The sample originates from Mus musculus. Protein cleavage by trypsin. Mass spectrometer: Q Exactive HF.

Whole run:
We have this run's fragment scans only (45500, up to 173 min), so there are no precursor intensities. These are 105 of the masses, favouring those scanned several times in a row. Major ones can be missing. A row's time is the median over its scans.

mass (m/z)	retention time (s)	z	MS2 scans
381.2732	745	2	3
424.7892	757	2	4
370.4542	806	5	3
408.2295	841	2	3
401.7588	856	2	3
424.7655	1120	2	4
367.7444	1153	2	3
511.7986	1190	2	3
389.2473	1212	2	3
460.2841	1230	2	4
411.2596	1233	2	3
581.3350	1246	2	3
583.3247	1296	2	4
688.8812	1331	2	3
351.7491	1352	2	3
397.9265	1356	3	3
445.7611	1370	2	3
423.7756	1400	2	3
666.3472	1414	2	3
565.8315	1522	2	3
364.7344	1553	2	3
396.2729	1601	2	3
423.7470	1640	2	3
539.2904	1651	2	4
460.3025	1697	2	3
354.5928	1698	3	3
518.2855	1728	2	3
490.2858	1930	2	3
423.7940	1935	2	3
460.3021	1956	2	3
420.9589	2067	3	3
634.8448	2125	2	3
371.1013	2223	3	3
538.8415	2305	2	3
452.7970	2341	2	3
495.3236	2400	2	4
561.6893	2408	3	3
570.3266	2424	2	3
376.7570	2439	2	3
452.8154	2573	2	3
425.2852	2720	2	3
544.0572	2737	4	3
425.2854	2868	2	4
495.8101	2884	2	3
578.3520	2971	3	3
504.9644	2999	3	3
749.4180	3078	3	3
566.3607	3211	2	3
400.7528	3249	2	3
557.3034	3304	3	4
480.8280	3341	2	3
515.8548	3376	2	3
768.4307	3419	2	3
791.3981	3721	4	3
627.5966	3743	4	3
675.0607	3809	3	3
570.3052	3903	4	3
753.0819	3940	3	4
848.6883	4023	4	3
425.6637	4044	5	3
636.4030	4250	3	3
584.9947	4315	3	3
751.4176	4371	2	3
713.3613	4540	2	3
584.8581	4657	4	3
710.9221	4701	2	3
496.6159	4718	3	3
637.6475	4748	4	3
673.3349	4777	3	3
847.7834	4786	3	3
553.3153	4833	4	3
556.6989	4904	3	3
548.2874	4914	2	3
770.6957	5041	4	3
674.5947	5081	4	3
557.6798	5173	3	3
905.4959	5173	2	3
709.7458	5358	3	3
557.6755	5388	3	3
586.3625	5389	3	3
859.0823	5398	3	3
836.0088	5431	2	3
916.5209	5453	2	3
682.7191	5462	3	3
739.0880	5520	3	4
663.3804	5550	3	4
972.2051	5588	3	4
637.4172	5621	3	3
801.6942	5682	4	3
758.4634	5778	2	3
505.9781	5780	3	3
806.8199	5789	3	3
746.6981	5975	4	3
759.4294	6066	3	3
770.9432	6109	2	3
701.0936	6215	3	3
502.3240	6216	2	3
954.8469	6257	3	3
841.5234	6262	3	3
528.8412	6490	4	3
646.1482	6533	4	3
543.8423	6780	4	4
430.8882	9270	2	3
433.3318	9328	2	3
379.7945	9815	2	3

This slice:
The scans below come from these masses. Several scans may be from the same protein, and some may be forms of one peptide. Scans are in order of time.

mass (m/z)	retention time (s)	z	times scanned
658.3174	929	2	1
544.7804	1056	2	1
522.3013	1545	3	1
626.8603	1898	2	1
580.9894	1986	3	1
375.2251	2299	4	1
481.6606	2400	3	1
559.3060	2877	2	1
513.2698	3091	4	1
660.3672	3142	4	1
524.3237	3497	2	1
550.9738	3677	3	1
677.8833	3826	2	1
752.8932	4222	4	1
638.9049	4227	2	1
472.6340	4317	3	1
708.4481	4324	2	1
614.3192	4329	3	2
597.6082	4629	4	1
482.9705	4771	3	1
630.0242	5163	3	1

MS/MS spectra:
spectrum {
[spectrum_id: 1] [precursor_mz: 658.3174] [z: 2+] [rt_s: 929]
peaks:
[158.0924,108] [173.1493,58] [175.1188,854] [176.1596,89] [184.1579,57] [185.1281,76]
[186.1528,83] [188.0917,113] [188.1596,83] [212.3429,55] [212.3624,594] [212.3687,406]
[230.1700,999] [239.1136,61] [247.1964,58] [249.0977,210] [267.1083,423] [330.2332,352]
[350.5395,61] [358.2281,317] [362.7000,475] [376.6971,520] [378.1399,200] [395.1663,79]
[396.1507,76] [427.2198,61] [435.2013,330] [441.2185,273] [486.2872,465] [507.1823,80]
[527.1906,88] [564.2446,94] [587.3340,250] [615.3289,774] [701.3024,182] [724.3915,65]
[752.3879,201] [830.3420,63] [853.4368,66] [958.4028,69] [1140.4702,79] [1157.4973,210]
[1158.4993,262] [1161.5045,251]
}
Candidate peptides:
1) [TMT6plex]-QQEHEMER: confident
What each peak is: {"y1-NH3": 158.0924, "y1": 175.1188, "tag ion": 230.1700, "internal EH-CO": 239.1136, "internal EH-H2O": 249.0977, "internal EH": 267.1083, "a1": 330.2332, "b1": 358.2281, "b4++": 376.6971, "internal EHE-H2O": 378.1399, "internal QEH": 395.1663, "internal EHE": 396.1507, "y3": 435.2013, "b5++": 441.2185, "b2": 486.2872, "internal EHEM": 527.1906, "y4": 564.2446, "a3": 587.3340, "b3": 615.3289, "y5": 701.3024, "a4": 724.3915, "b4": 752.3879, "y6": 830.3420, "y7": 958.4028}

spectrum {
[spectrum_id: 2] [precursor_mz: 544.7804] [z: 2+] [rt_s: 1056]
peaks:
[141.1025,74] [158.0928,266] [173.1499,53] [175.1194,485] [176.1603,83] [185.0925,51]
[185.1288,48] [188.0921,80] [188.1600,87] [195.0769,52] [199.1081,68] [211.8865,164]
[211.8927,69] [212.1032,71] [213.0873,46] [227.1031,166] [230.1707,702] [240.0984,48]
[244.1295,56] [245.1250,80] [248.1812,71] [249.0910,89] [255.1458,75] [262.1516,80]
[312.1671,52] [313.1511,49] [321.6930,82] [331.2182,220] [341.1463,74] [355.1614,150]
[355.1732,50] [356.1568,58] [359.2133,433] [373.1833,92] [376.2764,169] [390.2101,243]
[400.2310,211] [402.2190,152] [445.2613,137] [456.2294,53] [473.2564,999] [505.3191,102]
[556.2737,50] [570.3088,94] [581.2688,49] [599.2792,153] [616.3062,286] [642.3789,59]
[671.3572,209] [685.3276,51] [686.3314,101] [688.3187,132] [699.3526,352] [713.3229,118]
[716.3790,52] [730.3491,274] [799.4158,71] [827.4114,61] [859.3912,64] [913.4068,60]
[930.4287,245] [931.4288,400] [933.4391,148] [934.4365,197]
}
Candidate peptides:
1) [TMT6plex]-ENPEQSR: confident
What each peak is: {"y1-NH3": 158.0928, "y1": 175.1194, "internal PE-CO": 199.1081, "internal NP": 212.1032, "internal PE": 227.1031, "tag ion": 230.1707, "y2-NH3": 245.1250, "y2": 262.1516, "a1": 331.2182, "internal NPE": 341.1463, "internal PEQ": 355.1614, "b1": 359.2133, "y3-NH3": 373.1833, "y3": 390.2101, "a2": 445.2613, "b2-NH3": 456.2294, "b2": 473.2564, "b3": 570.3088, "y5-NH3": 599.2792, "y5": 616.3062, "a4": 671.3572, "b4": 699.3526, "y6-NH3": 713.3229, "y6": 730.3491, "a5": 799.4158, "b5": 827.4114}

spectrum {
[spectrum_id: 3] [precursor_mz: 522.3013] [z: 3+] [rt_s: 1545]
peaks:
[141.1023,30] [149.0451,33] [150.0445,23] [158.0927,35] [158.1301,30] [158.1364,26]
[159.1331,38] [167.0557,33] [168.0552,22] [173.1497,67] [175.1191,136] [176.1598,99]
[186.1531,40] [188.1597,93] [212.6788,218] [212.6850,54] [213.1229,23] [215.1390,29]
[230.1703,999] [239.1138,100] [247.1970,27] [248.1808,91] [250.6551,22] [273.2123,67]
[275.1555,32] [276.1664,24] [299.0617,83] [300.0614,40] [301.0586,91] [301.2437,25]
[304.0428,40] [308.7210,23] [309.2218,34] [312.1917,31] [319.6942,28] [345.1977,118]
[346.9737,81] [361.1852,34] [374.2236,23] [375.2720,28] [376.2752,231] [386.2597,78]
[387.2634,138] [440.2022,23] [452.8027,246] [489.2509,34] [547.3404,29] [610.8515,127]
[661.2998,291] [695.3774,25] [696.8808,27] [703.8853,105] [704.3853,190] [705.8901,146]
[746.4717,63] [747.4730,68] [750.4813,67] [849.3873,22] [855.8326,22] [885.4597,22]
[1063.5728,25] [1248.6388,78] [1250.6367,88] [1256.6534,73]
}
Candidate peptides:
1) [TMT6plex]-DGSGDGNK[TMT6plex]K[TMT6plex]: fairly confident
What each peak is: {"tag ion": 230.1703, "b1": 345.1977, "a2": 374.2236, "y1": 376.2752, "y4++": 452.8027, "b3": 489.2509, "y8++": 610.8515, "b5": 661.2998}

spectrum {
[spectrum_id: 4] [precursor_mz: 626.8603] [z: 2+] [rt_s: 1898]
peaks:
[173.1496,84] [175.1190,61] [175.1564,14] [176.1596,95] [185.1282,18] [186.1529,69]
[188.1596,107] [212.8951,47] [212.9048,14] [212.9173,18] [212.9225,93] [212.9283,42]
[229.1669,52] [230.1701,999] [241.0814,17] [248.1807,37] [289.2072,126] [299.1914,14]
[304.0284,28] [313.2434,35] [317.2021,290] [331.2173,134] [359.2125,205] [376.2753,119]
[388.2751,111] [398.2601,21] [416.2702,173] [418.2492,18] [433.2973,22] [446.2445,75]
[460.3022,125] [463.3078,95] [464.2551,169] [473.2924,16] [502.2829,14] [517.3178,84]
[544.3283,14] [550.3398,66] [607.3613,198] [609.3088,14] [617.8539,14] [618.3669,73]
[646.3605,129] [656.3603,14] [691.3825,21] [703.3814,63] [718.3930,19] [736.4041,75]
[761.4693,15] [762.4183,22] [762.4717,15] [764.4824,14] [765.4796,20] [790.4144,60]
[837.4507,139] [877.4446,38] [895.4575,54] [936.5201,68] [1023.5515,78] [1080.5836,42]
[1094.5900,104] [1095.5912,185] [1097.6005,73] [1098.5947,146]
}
Candidate peptides:
1) [TMT6plex]-SVTEGSSK[TMT6plex]: confident
What each peak is: {"tag ion": 230.1701, "a1": 289.2072, "b1": 317.2021, "y1": 376.2753, "a2": 388.2751, "b2-H2O": 398.2601, "b2": 416.2702, "y2": 463.3078, "b3": 517.3178, "y3": 550.3398, "y4": 607.3613, "precursor-H2O++": 617.8539, "a4": 618.3669, "b4": 646.3605, "b5": 703.3814, "y5-H2O": 718.3930, "y5": 736.4041, "a6": 762.4183, "b6": 790.4144, "y6": 837.4507, "b7": 877.4446, "y7": 936.5201}

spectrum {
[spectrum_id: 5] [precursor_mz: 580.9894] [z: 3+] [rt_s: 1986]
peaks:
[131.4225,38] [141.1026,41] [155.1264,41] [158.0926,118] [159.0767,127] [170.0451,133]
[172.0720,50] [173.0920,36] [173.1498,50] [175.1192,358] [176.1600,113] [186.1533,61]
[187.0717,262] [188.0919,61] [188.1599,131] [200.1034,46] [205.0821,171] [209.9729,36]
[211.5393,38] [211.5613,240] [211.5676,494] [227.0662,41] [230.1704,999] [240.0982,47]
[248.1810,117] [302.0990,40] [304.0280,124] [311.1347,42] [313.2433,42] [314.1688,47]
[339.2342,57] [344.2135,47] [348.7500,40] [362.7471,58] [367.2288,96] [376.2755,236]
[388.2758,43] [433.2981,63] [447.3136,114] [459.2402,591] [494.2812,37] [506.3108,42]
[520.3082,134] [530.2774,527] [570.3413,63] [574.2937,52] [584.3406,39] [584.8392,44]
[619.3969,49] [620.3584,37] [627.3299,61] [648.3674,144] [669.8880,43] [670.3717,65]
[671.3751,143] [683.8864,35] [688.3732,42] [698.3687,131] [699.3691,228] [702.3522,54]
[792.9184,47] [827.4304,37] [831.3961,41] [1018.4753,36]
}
Candidate peptides:
1) [TMT6plex]-HK[TMT6plex]WEQAGAAER: confident
What each peak is: {"y1-NH3": 158.0926, "y1": 175.1192, "tag ion": 230.1704, "a1": 339.2342, "b2++": 362.7471, "b1": 367.2288, "b4++": 520.3082, "y6": 574.2937, "b5++": 584.3406, "b5++ M+1": 584.8392, "b7++": 648.3674, "b8++": 683.8864, "y7": 702.3522, "y8": 831.3961}

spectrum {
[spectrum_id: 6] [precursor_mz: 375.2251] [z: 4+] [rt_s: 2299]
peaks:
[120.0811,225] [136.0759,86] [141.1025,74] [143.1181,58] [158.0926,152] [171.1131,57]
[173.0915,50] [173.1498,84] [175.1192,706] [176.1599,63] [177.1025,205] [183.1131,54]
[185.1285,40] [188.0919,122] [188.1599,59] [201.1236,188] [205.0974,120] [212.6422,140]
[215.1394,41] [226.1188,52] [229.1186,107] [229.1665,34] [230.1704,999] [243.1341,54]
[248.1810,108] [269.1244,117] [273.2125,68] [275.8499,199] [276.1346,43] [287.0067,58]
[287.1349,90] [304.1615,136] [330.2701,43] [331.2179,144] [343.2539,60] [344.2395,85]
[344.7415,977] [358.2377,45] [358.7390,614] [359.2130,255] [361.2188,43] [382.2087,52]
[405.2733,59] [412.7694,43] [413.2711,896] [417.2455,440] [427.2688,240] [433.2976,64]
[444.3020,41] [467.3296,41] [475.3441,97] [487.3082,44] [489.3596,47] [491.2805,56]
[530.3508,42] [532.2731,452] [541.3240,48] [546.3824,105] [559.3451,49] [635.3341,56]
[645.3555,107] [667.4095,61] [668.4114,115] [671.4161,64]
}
Candidate peptides:
1) [TMT6plex]-EK[TMT6plex]HLDLER: confident
What each peak is: {"y1-NH3": 158.0926, "y1": 175.1192, "tag ion": 230.1704, "y2-NH3": 287.1349, "y2": 304.1615, "a1": 331.2179, "b2++": 358.7390, "b1": 359.2130, "b5+++": 361.2188, "y3": 417.2455, "b3++": 427.2688, "y4": 532.2731, "b5++": 541.3240, "y5": 645.3555}

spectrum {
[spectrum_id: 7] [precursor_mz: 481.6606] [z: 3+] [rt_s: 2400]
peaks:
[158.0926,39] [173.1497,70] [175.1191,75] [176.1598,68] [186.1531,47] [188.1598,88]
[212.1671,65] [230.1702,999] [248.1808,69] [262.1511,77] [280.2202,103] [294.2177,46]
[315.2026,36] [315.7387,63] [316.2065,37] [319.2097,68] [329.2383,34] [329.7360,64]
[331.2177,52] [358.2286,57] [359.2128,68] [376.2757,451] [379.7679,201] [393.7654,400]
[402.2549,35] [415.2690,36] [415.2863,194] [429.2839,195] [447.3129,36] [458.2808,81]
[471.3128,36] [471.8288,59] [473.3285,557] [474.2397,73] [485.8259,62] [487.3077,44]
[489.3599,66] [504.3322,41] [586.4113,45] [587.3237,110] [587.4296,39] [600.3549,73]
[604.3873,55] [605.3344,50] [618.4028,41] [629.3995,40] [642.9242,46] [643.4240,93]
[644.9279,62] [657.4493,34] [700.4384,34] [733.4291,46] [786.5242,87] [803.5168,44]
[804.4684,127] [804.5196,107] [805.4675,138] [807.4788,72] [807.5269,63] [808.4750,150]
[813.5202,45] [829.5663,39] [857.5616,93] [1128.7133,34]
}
Candidate peptides:
1) [TMT6plex]-K[TMT6plex]AQALPK[TMT6plex]: confident
What each peak is: {"tag ion": 230.1702, "b1++": 294.2177, "b2++": 329.7360, "y1": 376.2757, "b3++": 393.7654, "b4++": 429.2839, "y2": 473.3285, "b5++": 485.8259, "y3": 586.4113, "b1": 587.4296, "y4": 657.4493, "b3": 786.5242, "a4": 829.5663, "b4": 857.5616}

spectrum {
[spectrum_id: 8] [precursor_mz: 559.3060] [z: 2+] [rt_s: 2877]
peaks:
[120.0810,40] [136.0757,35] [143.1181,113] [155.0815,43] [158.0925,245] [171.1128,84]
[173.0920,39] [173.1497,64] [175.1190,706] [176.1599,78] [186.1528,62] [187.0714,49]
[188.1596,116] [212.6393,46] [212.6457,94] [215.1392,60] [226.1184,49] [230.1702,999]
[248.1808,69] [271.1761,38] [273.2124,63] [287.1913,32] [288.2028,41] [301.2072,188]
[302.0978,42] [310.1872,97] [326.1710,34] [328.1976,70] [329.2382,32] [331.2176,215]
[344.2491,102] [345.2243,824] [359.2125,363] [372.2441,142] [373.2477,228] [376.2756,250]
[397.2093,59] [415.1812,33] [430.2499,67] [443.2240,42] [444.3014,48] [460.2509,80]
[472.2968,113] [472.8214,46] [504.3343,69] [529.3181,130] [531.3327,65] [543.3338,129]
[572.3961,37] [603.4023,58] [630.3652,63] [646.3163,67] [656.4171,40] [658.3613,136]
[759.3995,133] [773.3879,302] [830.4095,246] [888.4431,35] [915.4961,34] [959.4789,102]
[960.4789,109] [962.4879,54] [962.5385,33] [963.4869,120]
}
Candidate peptides:
1) [TMT6plex]-ELGEDGLR: confident
What each peak is: {"internal LG-CO": 143.1181, "y1-NH3": 158.0925, "internal LG": 171.1128, "y1": 175.1190, "internal GE": 187.0714, "tag ion": 230.1702, "y2-NH3": 271.1761, "y2": 288.2028, "internal GED": 302.0978, "y3-NH3": 328.1976, "a1": 331.2176, "y3": 345.2243, "b1": 359.2125, "internal LGED": 415.1812, "y4-NH3": 443.2240, "a2": 444.3014, "y4": 460.2509, "b2": 472.2968, "b3": 529.3181, "a4": 630.3652, "y6": 646.3163, "b4": 658.3613, "y7": 759.3995, "b5": 773.3879, "b6": 830.4095}

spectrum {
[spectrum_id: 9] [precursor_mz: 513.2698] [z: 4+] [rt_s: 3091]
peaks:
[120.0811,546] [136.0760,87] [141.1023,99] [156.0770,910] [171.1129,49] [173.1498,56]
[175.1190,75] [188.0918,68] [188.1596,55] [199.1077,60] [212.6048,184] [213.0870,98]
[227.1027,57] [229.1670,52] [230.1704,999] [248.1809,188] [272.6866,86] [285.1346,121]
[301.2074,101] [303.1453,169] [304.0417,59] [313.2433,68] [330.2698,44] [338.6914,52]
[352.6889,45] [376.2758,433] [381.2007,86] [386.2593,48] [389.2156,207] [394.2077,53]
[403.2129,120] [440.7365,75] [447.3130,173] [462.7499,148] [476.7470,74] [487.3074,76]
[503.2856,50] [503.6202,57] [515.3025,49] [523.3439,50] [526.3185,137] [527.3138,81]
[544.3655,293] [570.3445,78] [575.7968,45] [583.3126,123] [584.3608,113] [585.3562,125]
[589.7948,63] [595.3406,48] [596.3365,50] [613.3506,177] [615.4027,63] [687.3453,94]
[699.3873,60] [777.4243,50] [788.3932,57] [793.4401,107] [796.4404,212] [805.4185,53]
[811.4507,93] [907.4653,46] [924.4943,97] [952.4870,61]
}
Candidate peptides:
1) [TMT6plex]-RTGC[Carbamidomethyl]TFPEK[TMT6plex]PDFH: confident
What each peak is: {"F immonium": 120.0811, "y1": 156.0770, "tag ion": 230.1704, "y2-H2O": 285.1346, "y2": 303.1453, "b4++": 352.6889, "b5-H2O++": 394.2077, "b5++": 403.2129, "b6++": 476.7470, "b3-NH3": 527.3138, "internal K[TMT6plex]PD": 570.3445, "b11+++": 583.3126, "internal PEK[TMT6plex]": 584.3608, "b8++": 589.7948, "b4-NH3": 687.3453, "internal EK[TMT6plex]PD": 699.3873, "a5": 777.4243, "b5-NH3": 788.3932, "internal PEK[TMT6plex]PD": 796.4404, "b5": 805.4185, "a6": 924.4943, "b6": 952.4870}

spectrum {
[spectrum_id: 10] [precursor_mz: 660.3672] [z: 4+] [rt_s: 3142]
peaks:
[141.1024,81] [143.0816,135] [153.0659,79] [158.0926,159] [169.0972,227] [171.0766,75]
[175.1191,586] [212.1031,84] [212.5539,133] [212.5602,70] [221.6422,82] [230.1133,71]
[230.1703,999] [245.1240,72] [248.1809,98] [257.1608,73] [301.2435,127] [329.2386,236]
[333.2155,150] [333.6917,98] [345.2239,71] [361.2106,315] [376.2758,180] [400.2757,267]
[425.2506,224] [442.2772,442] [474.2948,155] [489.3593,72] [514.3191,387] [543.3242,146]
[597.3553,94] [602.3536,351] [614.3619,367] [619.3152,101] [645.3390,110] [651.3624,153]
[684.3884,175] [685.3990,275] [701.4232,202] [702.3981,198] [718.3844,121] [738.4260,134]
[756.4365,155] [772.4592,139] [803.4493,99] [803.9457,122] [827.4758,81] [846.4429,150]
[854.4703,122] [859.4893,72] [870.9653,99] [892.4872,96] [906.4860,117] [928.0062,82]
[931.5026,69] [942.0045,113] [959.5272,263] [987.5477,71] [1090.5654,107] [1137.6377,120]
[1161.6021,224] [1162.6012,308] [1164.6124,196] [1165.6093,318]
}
Candidate peptides:
1) [TMT6plex]-VANTSTQTMGPR[Dimethyl]PAAAAAAATPAVR: fairly confident
What each peak is: {"internal PA-CO": 141.1024, "internal AA": 143.0816, "y1-NH3": 158.0926, "internal PA": 169.0972, "y1": 175.1191, "internal TQ-H2O": 212.1031, "y4++": 221.6422, "internal TQ": 230.1133, "tag ion": 230.1703, "y2-NH3": 257.1608, "a1": 301.2435, "b1": 329.2386, "y3": 345.2239, "b2": 400.2757, "y4-NH3": 425.2506, "y4": 442.2772, "b3": 514.3191, "y5": 543.3242, "b4-H2O": 597.3553, "y6": 614.3619, "b5-H2O": 684.3884, "y7": 685.3990, "b5": 702.3981, "y16++": 738.4260, "y8": 756.4365, "b6": 803.4493, "y17++": 803.9457, "y9": 827.4758, "y18++": 854.4703, "b15++": 870.9653, "b16++": 906.4860, "b7": 931.5026, "b17++": 942.0045, "b21-NH3++": 1090.5654, "y13": 1137.6377}

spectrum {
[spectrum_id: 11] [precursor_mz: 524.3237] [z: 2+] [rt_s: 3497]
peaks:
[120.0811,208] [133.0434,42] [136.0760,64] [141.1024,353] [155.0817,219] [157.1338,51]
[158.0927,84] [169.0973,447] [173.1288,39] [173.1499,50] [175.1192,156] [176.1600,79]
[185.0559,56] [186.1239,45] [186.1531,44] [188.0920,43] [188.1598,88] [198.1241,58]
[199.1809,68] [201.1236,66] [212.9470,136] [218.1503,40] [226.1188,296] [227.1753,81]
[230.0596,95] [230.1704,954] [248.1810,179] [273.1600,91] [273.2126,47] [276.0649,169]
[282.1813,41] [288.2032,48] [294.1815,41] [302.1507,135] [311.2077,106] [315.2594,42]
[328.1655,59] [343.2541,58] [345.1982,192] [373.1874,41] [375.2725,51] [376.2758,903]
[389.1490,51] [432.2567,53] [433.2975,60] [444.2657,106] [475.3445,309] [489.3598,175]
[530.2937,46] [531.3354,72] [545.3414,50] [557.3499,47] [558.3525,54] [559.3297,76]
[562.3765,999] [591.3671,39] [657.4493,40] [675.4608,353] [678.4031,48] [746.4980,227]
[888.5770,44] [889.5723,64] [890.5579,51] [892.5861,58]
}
Candidate peptides:
1) FGPALSVK[TMT6plex]: confident
What each peak is: {"F immonium": 120.0811, "internal GPA": 226.1188, "tag ion": 230.1704, "internal PAL": 282.1813, "b3": 302.1507, "b4": 373.1874, "y1": 376.2758, "y2": 475.3445, "y3": 562.3765, "y4-H2O": 657.4493, "y4": 675.4608, "y5": 746.4980}

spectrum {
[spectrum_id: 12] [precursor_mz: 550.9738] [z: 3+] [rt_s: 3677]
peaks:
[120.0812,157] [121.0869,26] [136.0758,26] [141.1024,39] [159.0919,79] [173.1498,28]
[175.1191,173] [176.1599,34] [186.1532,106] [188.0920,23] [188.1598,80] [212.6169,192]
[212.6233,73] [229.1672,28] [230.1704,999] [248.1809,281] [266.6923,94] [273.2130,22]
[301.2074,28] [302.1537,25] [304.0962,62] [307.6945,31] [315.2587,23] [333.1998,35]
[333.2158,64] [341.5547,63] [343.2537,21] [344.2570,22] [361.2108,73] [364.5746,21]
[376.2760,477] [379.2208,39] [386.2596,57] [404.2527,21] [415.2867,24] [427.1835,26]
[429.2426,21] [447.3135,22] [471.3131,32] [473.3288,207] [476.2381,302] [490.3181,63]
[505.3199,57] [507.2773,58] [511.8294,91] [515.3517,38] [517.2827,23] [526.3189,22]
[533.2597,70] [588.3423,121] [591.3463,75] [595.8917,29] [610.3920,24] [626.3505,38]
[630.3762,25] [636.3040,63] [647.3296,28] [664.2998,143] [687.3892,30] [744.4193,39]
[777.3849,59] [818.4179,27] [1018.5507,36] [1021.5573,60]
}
Candidate peptides:
1) [TMT6plex]-MN[Deamidated]GMLLNDRK[TMT6plex]: confident
What each peak is: {"tag ion": 230.1704, "y2++": 266.6923, "internal GML": 302.1537, "internal N[Deamidated]GM": 304.0962, "a1": 333.2158, "b1": 361.2108, "y1": 376.2760, "b2": 476.2381, "y2-NH3": 515.3517, "b3": 533.2597, "y8++": 588.3423, "y3-NH3": 630.3762, "a4": 636.3040, "b4": 664.2998, "y4-NH3": 744.4193, "b5": 777.3849}

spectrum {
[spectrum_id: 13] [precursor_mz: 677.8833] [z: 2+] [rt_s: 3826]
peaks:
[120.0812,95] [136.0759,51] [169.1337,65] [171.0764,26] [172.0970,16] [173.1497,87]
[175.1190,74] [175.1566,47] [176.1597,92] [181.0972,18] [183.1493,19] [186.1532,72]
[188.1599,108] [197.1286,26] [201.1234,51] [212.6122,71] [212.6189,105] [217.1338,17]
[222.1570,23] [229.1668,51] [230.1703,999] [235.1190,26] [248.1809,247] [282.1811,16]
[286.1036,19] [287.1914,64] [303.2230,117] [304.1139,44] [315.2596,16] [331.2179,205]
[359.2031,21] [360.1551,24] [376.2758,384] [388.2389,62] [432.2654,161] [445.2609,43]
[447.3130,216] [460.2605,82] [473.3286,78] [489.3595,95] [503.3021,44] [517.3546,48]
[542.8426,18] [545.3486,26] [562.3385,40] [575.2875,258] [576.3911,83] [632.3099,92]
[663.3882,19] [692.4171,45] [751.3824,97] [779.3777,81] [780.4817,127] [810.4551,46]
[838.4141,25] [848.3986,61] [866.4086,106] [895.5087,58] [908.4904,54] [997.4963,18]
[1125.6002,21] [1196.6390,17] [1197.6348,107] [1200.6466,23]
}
Candidate peptides:
1) [TMT6plex]-TEDGFSLK[TMT6plex]: confident
What each peak is: {"F immonium": 120.0812, "tag ion": 230.1703, "a1": 303.2230, "b1": 331.2179, "y1": 376.2758, "a2": 432.2654, "b2": 460.2605, "y2": 489.3595, "b3": 575.2875, "y3": 576.3911, "b4": 632.3099, "a5": 751.3824, "b5": 779.3777, "y5": 780.4817, "a6": 838.4141, "b6-H2O": 848.3986, "b6": 866.4086, "y6": 895.5087}
Probable second peptide in the scan: [TMT6plex]-TTIFTDAK[TMT6plex], 2+, precursor 677.90. Ions: y2 447.3130, b3 545.3486, y3 562.3385, y4 663.3882, b4 692.4171, y5 810.4551, b6 908.4904

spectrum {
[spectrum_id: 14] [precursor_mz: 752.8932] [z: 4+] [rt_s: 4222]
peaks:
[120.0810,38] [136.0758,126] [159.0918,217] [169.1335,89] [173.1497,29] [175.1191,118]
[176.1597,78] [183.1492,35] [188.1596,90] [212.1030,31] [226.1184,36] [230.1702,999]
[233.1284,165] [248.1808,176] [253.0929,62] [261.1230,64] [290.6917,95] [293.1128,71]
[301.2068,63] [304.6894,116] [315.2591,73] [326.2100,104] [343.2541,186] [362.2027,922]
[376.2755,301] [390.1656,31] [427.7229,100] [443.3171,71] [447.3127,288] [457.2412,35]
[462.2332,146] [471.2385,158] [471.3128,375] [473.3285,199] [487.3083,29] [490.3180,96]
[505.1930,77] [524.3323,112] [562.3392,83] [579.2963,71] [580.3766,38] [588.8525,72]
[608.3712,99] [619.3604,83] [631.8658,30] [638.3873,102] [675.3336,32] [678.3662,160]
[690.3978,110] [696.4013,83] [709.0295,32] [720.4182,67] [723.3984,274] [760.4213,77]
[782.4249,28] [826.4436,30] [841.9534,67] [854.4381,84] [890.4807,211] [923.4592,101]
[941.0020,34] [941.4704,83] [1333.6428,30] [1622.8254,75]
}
Candidate peptides: unassigned

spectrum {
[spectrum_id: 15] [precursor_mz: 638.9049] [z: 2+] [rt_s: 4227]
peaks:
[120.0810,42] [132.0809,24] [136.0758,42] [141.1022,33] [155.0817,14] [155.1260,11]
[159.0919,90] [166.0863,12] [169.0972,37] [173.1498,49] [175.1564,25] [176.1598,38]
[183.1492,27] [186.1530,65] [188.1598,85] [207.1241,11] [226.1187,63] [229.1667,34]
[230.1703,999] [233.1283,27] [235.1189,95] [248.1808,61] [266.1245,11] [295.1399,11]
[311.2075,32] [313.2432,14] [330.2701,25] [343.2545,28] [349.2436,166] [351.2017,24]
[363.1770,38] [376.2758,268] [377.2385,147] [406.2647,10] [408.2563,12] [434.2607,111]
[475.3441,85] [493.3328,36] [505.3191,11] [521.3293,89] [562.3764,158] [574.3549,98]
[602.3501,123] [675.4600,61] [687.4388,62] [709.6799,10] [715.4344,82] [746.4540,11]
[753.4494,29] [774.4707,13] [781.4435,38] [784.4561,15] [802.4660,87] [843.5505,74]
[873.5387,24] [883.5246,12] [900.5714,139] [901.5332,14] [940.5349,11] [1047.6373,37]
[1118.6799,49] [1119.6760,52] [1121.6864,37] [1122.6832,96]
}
Relative to scan 11, the neutral mass is about 229.16 Da heavier. Shared peaks include that scan's y1, y2, y3 and y4. Moved by the same mass: scan 11's b4 to 602.3501.
Candidate peptides:
1) [TMT6plex]-FGPALSVK[TMT6plex]: confident
What each peak is: {"F immonium": 120.0810, "internal GPA": 226.1187, "tag ion": 230.1703, "a1": 349.2436, "y1": 376.2758, "b1": 377.2385, "a2": 406.2647, "b2": 434.2607, "y2": 475.3441, "y3": 562.3764, "a4": 574.3549, "b4": 602.3501, "y4": 675.4600, "a5": 687.4388, "b5": 715.4344, "a6": 774.4707, "b6-H2O": 784.4561, "b6": 802.4660, "y6": 843.5505, "a7": 873.5387, "b7-H2O": 883.5246, "y7": 900.5714, "b7": 901.5332}

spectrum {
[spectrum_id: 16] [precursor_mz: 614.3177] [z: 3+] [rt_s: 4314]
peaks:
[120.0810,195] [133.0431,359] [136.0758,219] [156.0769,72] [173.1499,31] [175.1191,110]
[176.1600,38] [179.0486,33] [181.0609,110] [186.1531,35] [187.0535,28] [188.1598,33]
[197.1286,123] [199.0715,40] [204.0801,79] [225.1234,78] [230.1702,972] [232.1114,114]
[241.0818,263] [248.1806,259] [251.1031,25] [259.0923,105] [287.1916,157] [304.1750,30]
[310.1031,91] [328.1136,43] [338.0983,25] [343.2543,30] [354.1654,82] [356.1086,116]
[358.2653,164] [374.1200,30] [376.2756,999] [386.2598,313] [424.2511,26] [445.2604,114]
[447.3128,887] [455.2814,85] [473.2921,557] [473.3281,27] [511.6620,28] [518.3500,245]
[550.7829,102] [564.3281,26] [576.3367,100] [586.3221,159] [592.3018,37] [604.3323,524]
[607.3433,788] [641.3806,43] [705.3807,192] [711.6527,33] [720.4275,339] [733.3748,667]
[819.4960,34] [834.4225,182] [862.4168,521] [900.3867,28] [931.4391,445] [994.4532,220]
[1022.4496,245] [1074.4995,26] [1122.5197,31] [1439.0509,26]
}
Candidate peptides:
1) [TMT6plex]-GVSMEEC[Carbamidomethyl]VLC[Carbamidomethyl]AK[TMT6plex]: confident
What each peak is: {"C(cam) immonium": 133.0431, "tag ion": 230.1702, "internal EE-H2O": 241.0818, "internal EE": 259.0923, "b1": 287.1916, "y3++": 304.1750, "a2": 358.2653, "y1": 376.2756, "b2": 386.2598, "y2": 447.3128, "b3-H2O": 455.2814, "b3": 473.2921, "a4": 576.3367, "b4-H2O": 586.3221, "b4": 604.3323, "y3": 607.3433, "a5": 705.3807, "y4": 720.4275, "b5": 733.3748, "y5": 819.4960, "a6": 834.4225, "b6": 862.4168, "a7": 994.4532, "b7": 1022.4496}

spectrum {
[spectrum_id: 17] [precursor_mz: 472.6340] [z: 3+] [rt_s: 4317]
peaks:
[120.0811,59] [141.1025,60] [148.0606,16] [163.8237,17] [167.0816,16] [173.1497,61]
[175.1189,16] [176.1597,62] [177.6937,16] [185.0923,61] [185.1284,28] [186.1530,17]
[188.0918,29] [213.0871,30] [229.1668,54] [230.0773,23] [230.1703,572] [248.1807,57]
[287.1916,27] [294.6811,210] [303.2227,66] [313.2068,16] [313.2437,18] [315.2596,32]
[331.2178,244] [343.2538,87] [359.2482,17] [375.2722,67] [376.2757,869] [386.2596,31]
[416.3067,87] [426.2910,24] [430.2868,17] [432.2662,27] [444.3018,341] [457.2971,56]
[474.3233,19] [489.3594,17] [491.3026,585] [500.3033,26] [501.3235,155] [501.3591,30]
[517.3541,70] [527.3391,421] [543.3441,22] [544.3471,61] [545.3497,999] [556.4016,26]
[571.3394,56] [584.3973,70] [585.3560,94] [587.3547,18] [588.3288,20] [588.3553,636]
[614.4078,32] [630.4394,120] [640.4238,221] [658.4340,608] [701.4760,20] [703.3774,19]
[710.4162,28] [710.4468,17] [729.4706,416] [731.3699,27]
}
Candidate peptides:
1) [TMT6plex]-TITIAVPDK[TMT6plex]: confident
What each peak is: {"internal PD-CO": 185.0923, "internal IA": 185.1284, "internal PD": 213.0871, "tag ion": 230.1703, "y3++": 294.6811, "a1": 303.2227, "b1": 331.2178, "y1-NH3": 359.2482, "y1": 376.2757, "a2": 416.3067, "b2-H2O": 426.2910, "b2": 444.3018, "y2": 491.3026, "a3": 517.3541, "b3-H2O": 527.3391, "y8++": 543.3441, "b3": 545.3497, "y3": 588.3553, "a4": 630.4394, "b4-H2O": 640.4238, "b4": 658.4340, "a5": 701.4760, "b5": 729.4706}

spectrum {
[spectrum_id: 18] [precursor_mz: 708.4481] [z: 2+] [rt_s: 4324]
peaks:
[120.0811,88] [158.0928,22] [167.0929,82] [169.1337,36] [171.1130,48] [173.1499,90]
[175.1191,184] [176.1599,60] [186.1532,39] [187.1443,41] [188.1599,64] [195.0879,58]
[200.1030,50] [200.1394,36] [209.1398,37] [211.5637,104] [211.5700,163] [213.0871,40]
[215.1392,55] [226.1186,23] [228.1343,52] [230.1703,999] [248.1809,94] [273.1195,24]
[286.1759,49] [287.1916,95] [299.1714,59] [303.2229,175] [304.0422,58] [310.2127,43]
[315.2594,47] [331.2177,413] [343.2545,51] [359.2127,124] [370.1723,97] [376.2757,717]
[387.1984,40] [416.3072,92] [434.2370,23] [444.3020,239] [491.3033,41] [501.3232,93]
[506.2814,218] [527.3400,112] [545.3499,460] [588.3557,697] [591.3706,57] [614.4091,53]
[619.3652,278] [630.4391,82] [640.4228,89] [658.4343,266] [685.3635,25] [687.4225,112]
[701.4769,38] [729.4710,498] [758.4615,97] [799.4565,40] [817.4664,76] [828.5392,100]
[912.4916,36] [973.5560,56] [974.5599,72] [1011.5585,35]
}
The same neutral mass as scan 17, in a different charge state and at about the same time. Recurring here: that scan's b1, b2, b3, b4, b5, y1, y2 and y3.
Candidate peptides:
1) [TMT6plex]-TITIAVPDK[TMT6plex]: confident
What each peak is: {"internal AV": 171.1130, "internal IT-CO": 187.1443, "internal PD": 213.0871, "internal IT": 215.1392, "tag ion": 230.1703, "internal TIA": 286.1759, "a1": 303.2229, "b1": 331.2177, "y1": 376.2757, "a2": 416.3072, "b2": 444.3020, "y2": 491.3033, "b3-H2O": 527.3400, "b3": 545.3499, "y3": 588.3557, "a4": 630.4391, "b4-H2O": 640.4228, "b4": 658.4343, "y4": 687.4225, "a5": 701.4769, "b5": 729.4710, "y5": 758.4615, "b6": 828.5392}
Probable second peptide in the scan: [TMT6plex]-EFLPTVGHVQVAQVPDR, 3+, precursor 707.73. Ions: y1 175.1191, y3 387.1984, b2 506.2814, b3 619.3652, y6 685.3635, b5 817.4664, y8 912.4916, b7 973.5560, y9 1011.5585

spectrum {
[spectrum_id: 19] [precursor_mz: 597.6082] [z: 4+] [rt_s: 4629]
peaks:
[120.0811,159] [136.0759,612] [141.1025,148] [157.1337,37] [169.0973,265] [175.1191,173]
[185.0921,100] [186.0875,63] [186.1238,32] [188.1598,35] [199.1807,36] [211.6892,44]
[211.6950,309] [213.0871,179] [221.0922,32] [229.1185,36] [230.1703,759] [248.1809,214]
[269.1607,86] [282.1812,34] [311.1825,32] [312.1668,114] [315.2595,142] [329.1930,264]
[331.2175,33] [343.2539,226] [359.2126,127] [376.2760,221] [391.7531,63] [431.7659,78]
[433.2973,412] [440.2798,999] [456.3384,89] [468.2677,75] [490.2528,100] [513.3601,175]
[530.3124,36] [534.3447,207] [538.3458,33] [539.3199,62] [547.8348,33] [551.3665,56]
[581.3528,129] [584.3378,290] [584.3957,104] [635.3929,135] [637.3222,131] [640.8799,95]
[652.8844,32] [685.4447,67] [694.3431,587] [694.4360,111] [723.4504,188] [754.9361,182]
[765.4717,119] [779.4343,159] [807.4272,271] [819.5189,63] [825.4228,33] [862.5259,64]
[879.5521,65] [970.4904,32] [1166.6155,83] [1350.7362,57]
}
Candidate peptides:
1) [TMT6plex]-IIGATNRPDIIDPAILRPGR: confident
What each peak is: {"y1": 175.1191, "tag ion": 230.1703, "internal PAI": 282.1812, "y3-H2O": 311.1825, "y3-NH3": 312.1668, "a1": 315.2595, "y3": 329.1930, "b1": 343.2539, "y7++": 391.7531, "y8-NH3++": 431.7659, "y8++": 440.2798, "b2": 456.3384, "y4-NH3": 468.2677, "b3": 513.3601, "y14+++": 530.3124, "internal PAILR": 551.3665, "y5-NH3": 581.3528, "b9++": 584.3378, "b4": 584.3957, "b10++": 640.8799, "b5": 685.4447, "y6-NH3": 694.4360, "b12++": 754.9361, "y7-NH3": 765.4717, "y8-NH3": 862.5259, "y8": 879.5521}

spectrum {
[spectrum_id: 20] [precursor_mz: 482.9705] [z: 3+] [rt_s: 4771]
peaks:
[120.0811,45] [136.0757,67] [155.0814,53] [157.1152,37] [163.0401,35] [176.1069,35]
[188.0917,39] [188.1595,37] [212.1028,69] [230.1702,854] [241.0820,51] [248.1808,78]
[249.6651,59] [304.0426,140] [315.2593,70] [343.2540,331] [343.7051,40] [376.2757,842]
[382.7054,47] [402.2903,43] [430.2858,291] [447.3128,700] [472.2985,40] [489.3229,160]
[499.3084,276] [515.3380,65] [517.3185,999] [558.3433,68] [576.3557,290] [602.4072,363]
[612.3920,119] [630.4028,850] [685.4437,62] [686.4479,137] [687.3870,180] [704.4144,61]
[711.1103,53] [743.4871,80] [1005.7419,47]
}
Candidate peptides:
1) [TMT6plex]-ISSLLQEAK[TMT6plex]: confident
What each peak is: {"tag ion": 230.1702, "a1": 315.2593, "b1": 343.2540, "y4-H2O++": 343.7051, "y1": 376.2757, "a2": 402.2903, "b2": 430.2858, "y2": 447.3128, "a3": 489.3229, "b3-H2O": 499.3084, "b3": 517.3185, "y3-H2O": 558.3433, "y3": 576.3557, "a4": 602.4072, "b4-H2O": 612.3920, "b4": 630.4028, "y4-NH3": 687.3870, "y4": 704.4144, "b5": 743.4871}

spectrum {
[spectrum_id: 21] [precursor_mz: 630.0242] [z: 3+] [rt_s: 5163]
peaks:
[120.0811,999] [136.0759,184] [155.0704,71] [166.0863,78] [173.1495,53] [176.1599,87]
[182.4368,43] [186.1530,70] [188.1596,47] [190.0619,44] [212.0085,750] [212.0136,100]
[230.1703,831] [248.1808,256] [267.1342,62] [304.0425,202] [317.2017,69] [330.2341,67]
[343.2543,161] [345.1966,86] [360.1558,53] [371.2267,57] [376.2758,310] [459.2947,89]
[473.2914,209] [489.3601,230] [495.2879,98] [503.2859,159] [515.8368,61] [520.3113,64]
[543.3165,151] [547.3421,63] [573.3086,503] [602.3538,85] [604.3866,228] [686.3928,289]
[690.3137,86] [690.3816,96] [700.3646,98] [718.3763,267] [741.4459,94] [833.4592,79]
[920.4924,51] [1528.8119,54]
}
Candidate peptides:
1) [TMT6plex]-DLDLFSQVHDLK[TMT6plex]: confident
What each peak is: {"F immonium": 120.0811, "tag ion": 230.1703, "a1": 317.2017, "b1": 345.1966, "y4++": 371.2267, "y1": 376.2758, "y2": 489.3601, "b3": 573.3086, "y3": 604.3866, "b4": 686.3928, "y4": 741.4459, "b5": 833.4592, "b6": 920.4924}

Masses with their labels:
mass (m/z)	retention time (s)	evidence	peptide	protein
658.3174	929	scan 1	[TMT6plex]-QQEHEMER	Mrpl40
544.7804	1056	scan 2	[TMT6plex]-ENPEQSR	Serpinc1
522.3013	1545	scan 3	[TMT6plex]-DGSGDGNK[TMT6plex]K[TMT6plex]	Clpx
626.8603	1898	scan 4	[TMT6plex]-SVTEGSSK[TMT6plex]	Clpx
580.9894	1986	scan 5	[TMT6plex]-HK[TMT6plex]WEQAGAAER	H2-D1 (or a close relative)
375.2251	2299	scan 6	[TMT6plex]-EK[TMT6plex]HLDLER	Adk
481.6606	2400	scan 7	[TMT6plex]-K[TMT6plex]AQALPK[TMT6plex]	Adk
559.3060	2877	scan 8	[TMT6plex]-ELGEDGLR	Aldh1b1
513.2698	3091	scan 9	[TMT6plex]-RTGC[Carbamidomethyl]TFPEK[TMT6plex]PDFH	Adk
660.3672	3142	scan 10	[TMT6plex]-VANTSTQTMGPR[Dimethyl]PAAAAAAATPAVR	Pabpc1
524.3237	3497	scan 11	FGPALSVK[TMT6plex]	Pabpc1
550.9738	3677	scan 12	[TMT6plex]-MN[Deamidated]GMLLNDRK[TMT6plex]	Pabpc1 (or a close relative)
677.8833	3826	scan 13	[TMT6plex]-TEDGFSLK[TMT6plex]	Serpinc1
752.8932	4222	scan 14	unassigned	-
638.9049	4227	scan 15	[TMT6plex]-FGPALSVK[TMT6plex]	Pabpc1
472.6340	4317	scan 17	[TMT6plex]-TITIAVPDK[TMT6plex]	Lamp2
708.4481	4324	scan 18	[TMT6plex]-TITIAVPDK[TMT6plex]	Lamp2
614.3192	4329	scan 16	[TMT6plex]-GVSMEEC[Carbamidomethyl]VLC[Carbamidomethyl]AK[TMT6plex]	Ftcd
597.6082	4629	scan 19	[TMT6plex]-IIGATNRPDIIDPAILRPGR	Vcp
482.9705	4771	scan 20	[TMT6plex]-ISSLLQEAK[TMT6plex]	Ftcd
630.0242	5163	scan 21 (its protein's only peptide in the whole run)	[TMT6plex]-DLDLFSQVHDLK[TMT6plex]	Trip11 (rests on one peptide)

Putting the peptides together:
- Scans 2 and 13: 2 peptides of Antithrombin-III (Serpinc1, P32261). These scans cover residues 210-216 and 358-365 of its 465 residues.
- Scans 3 and 4: 2 peptides of ATP-dependent clpX-like chaperone, mitochondrial (Clpx, Q9JHS4). These scans cover residues 74-90 of its 634 residues.
- Scans 6, 7 and 9: 3 peptides of Adenosine kinase (Adk, P55264). These scans cover residues 163-170, 263-269 and 349-361 of its 361 residues.
- Scans 10, 11, 12 and 15: 3 peptides of Polyadenylate-binding protein 1 (Pabpc1, P29341). These scans cover residues 158-167, 214-221 and 482-506 of its 636 residues. 1 of the peptides could also come from a close relative.
- Scans 16 and 20: 2 peptides of Formimidoyltransferase-cyclodeaminase (Ftcd, Q91XD4). These scans cover residues 98-109 and 518-526 of its 541 residues.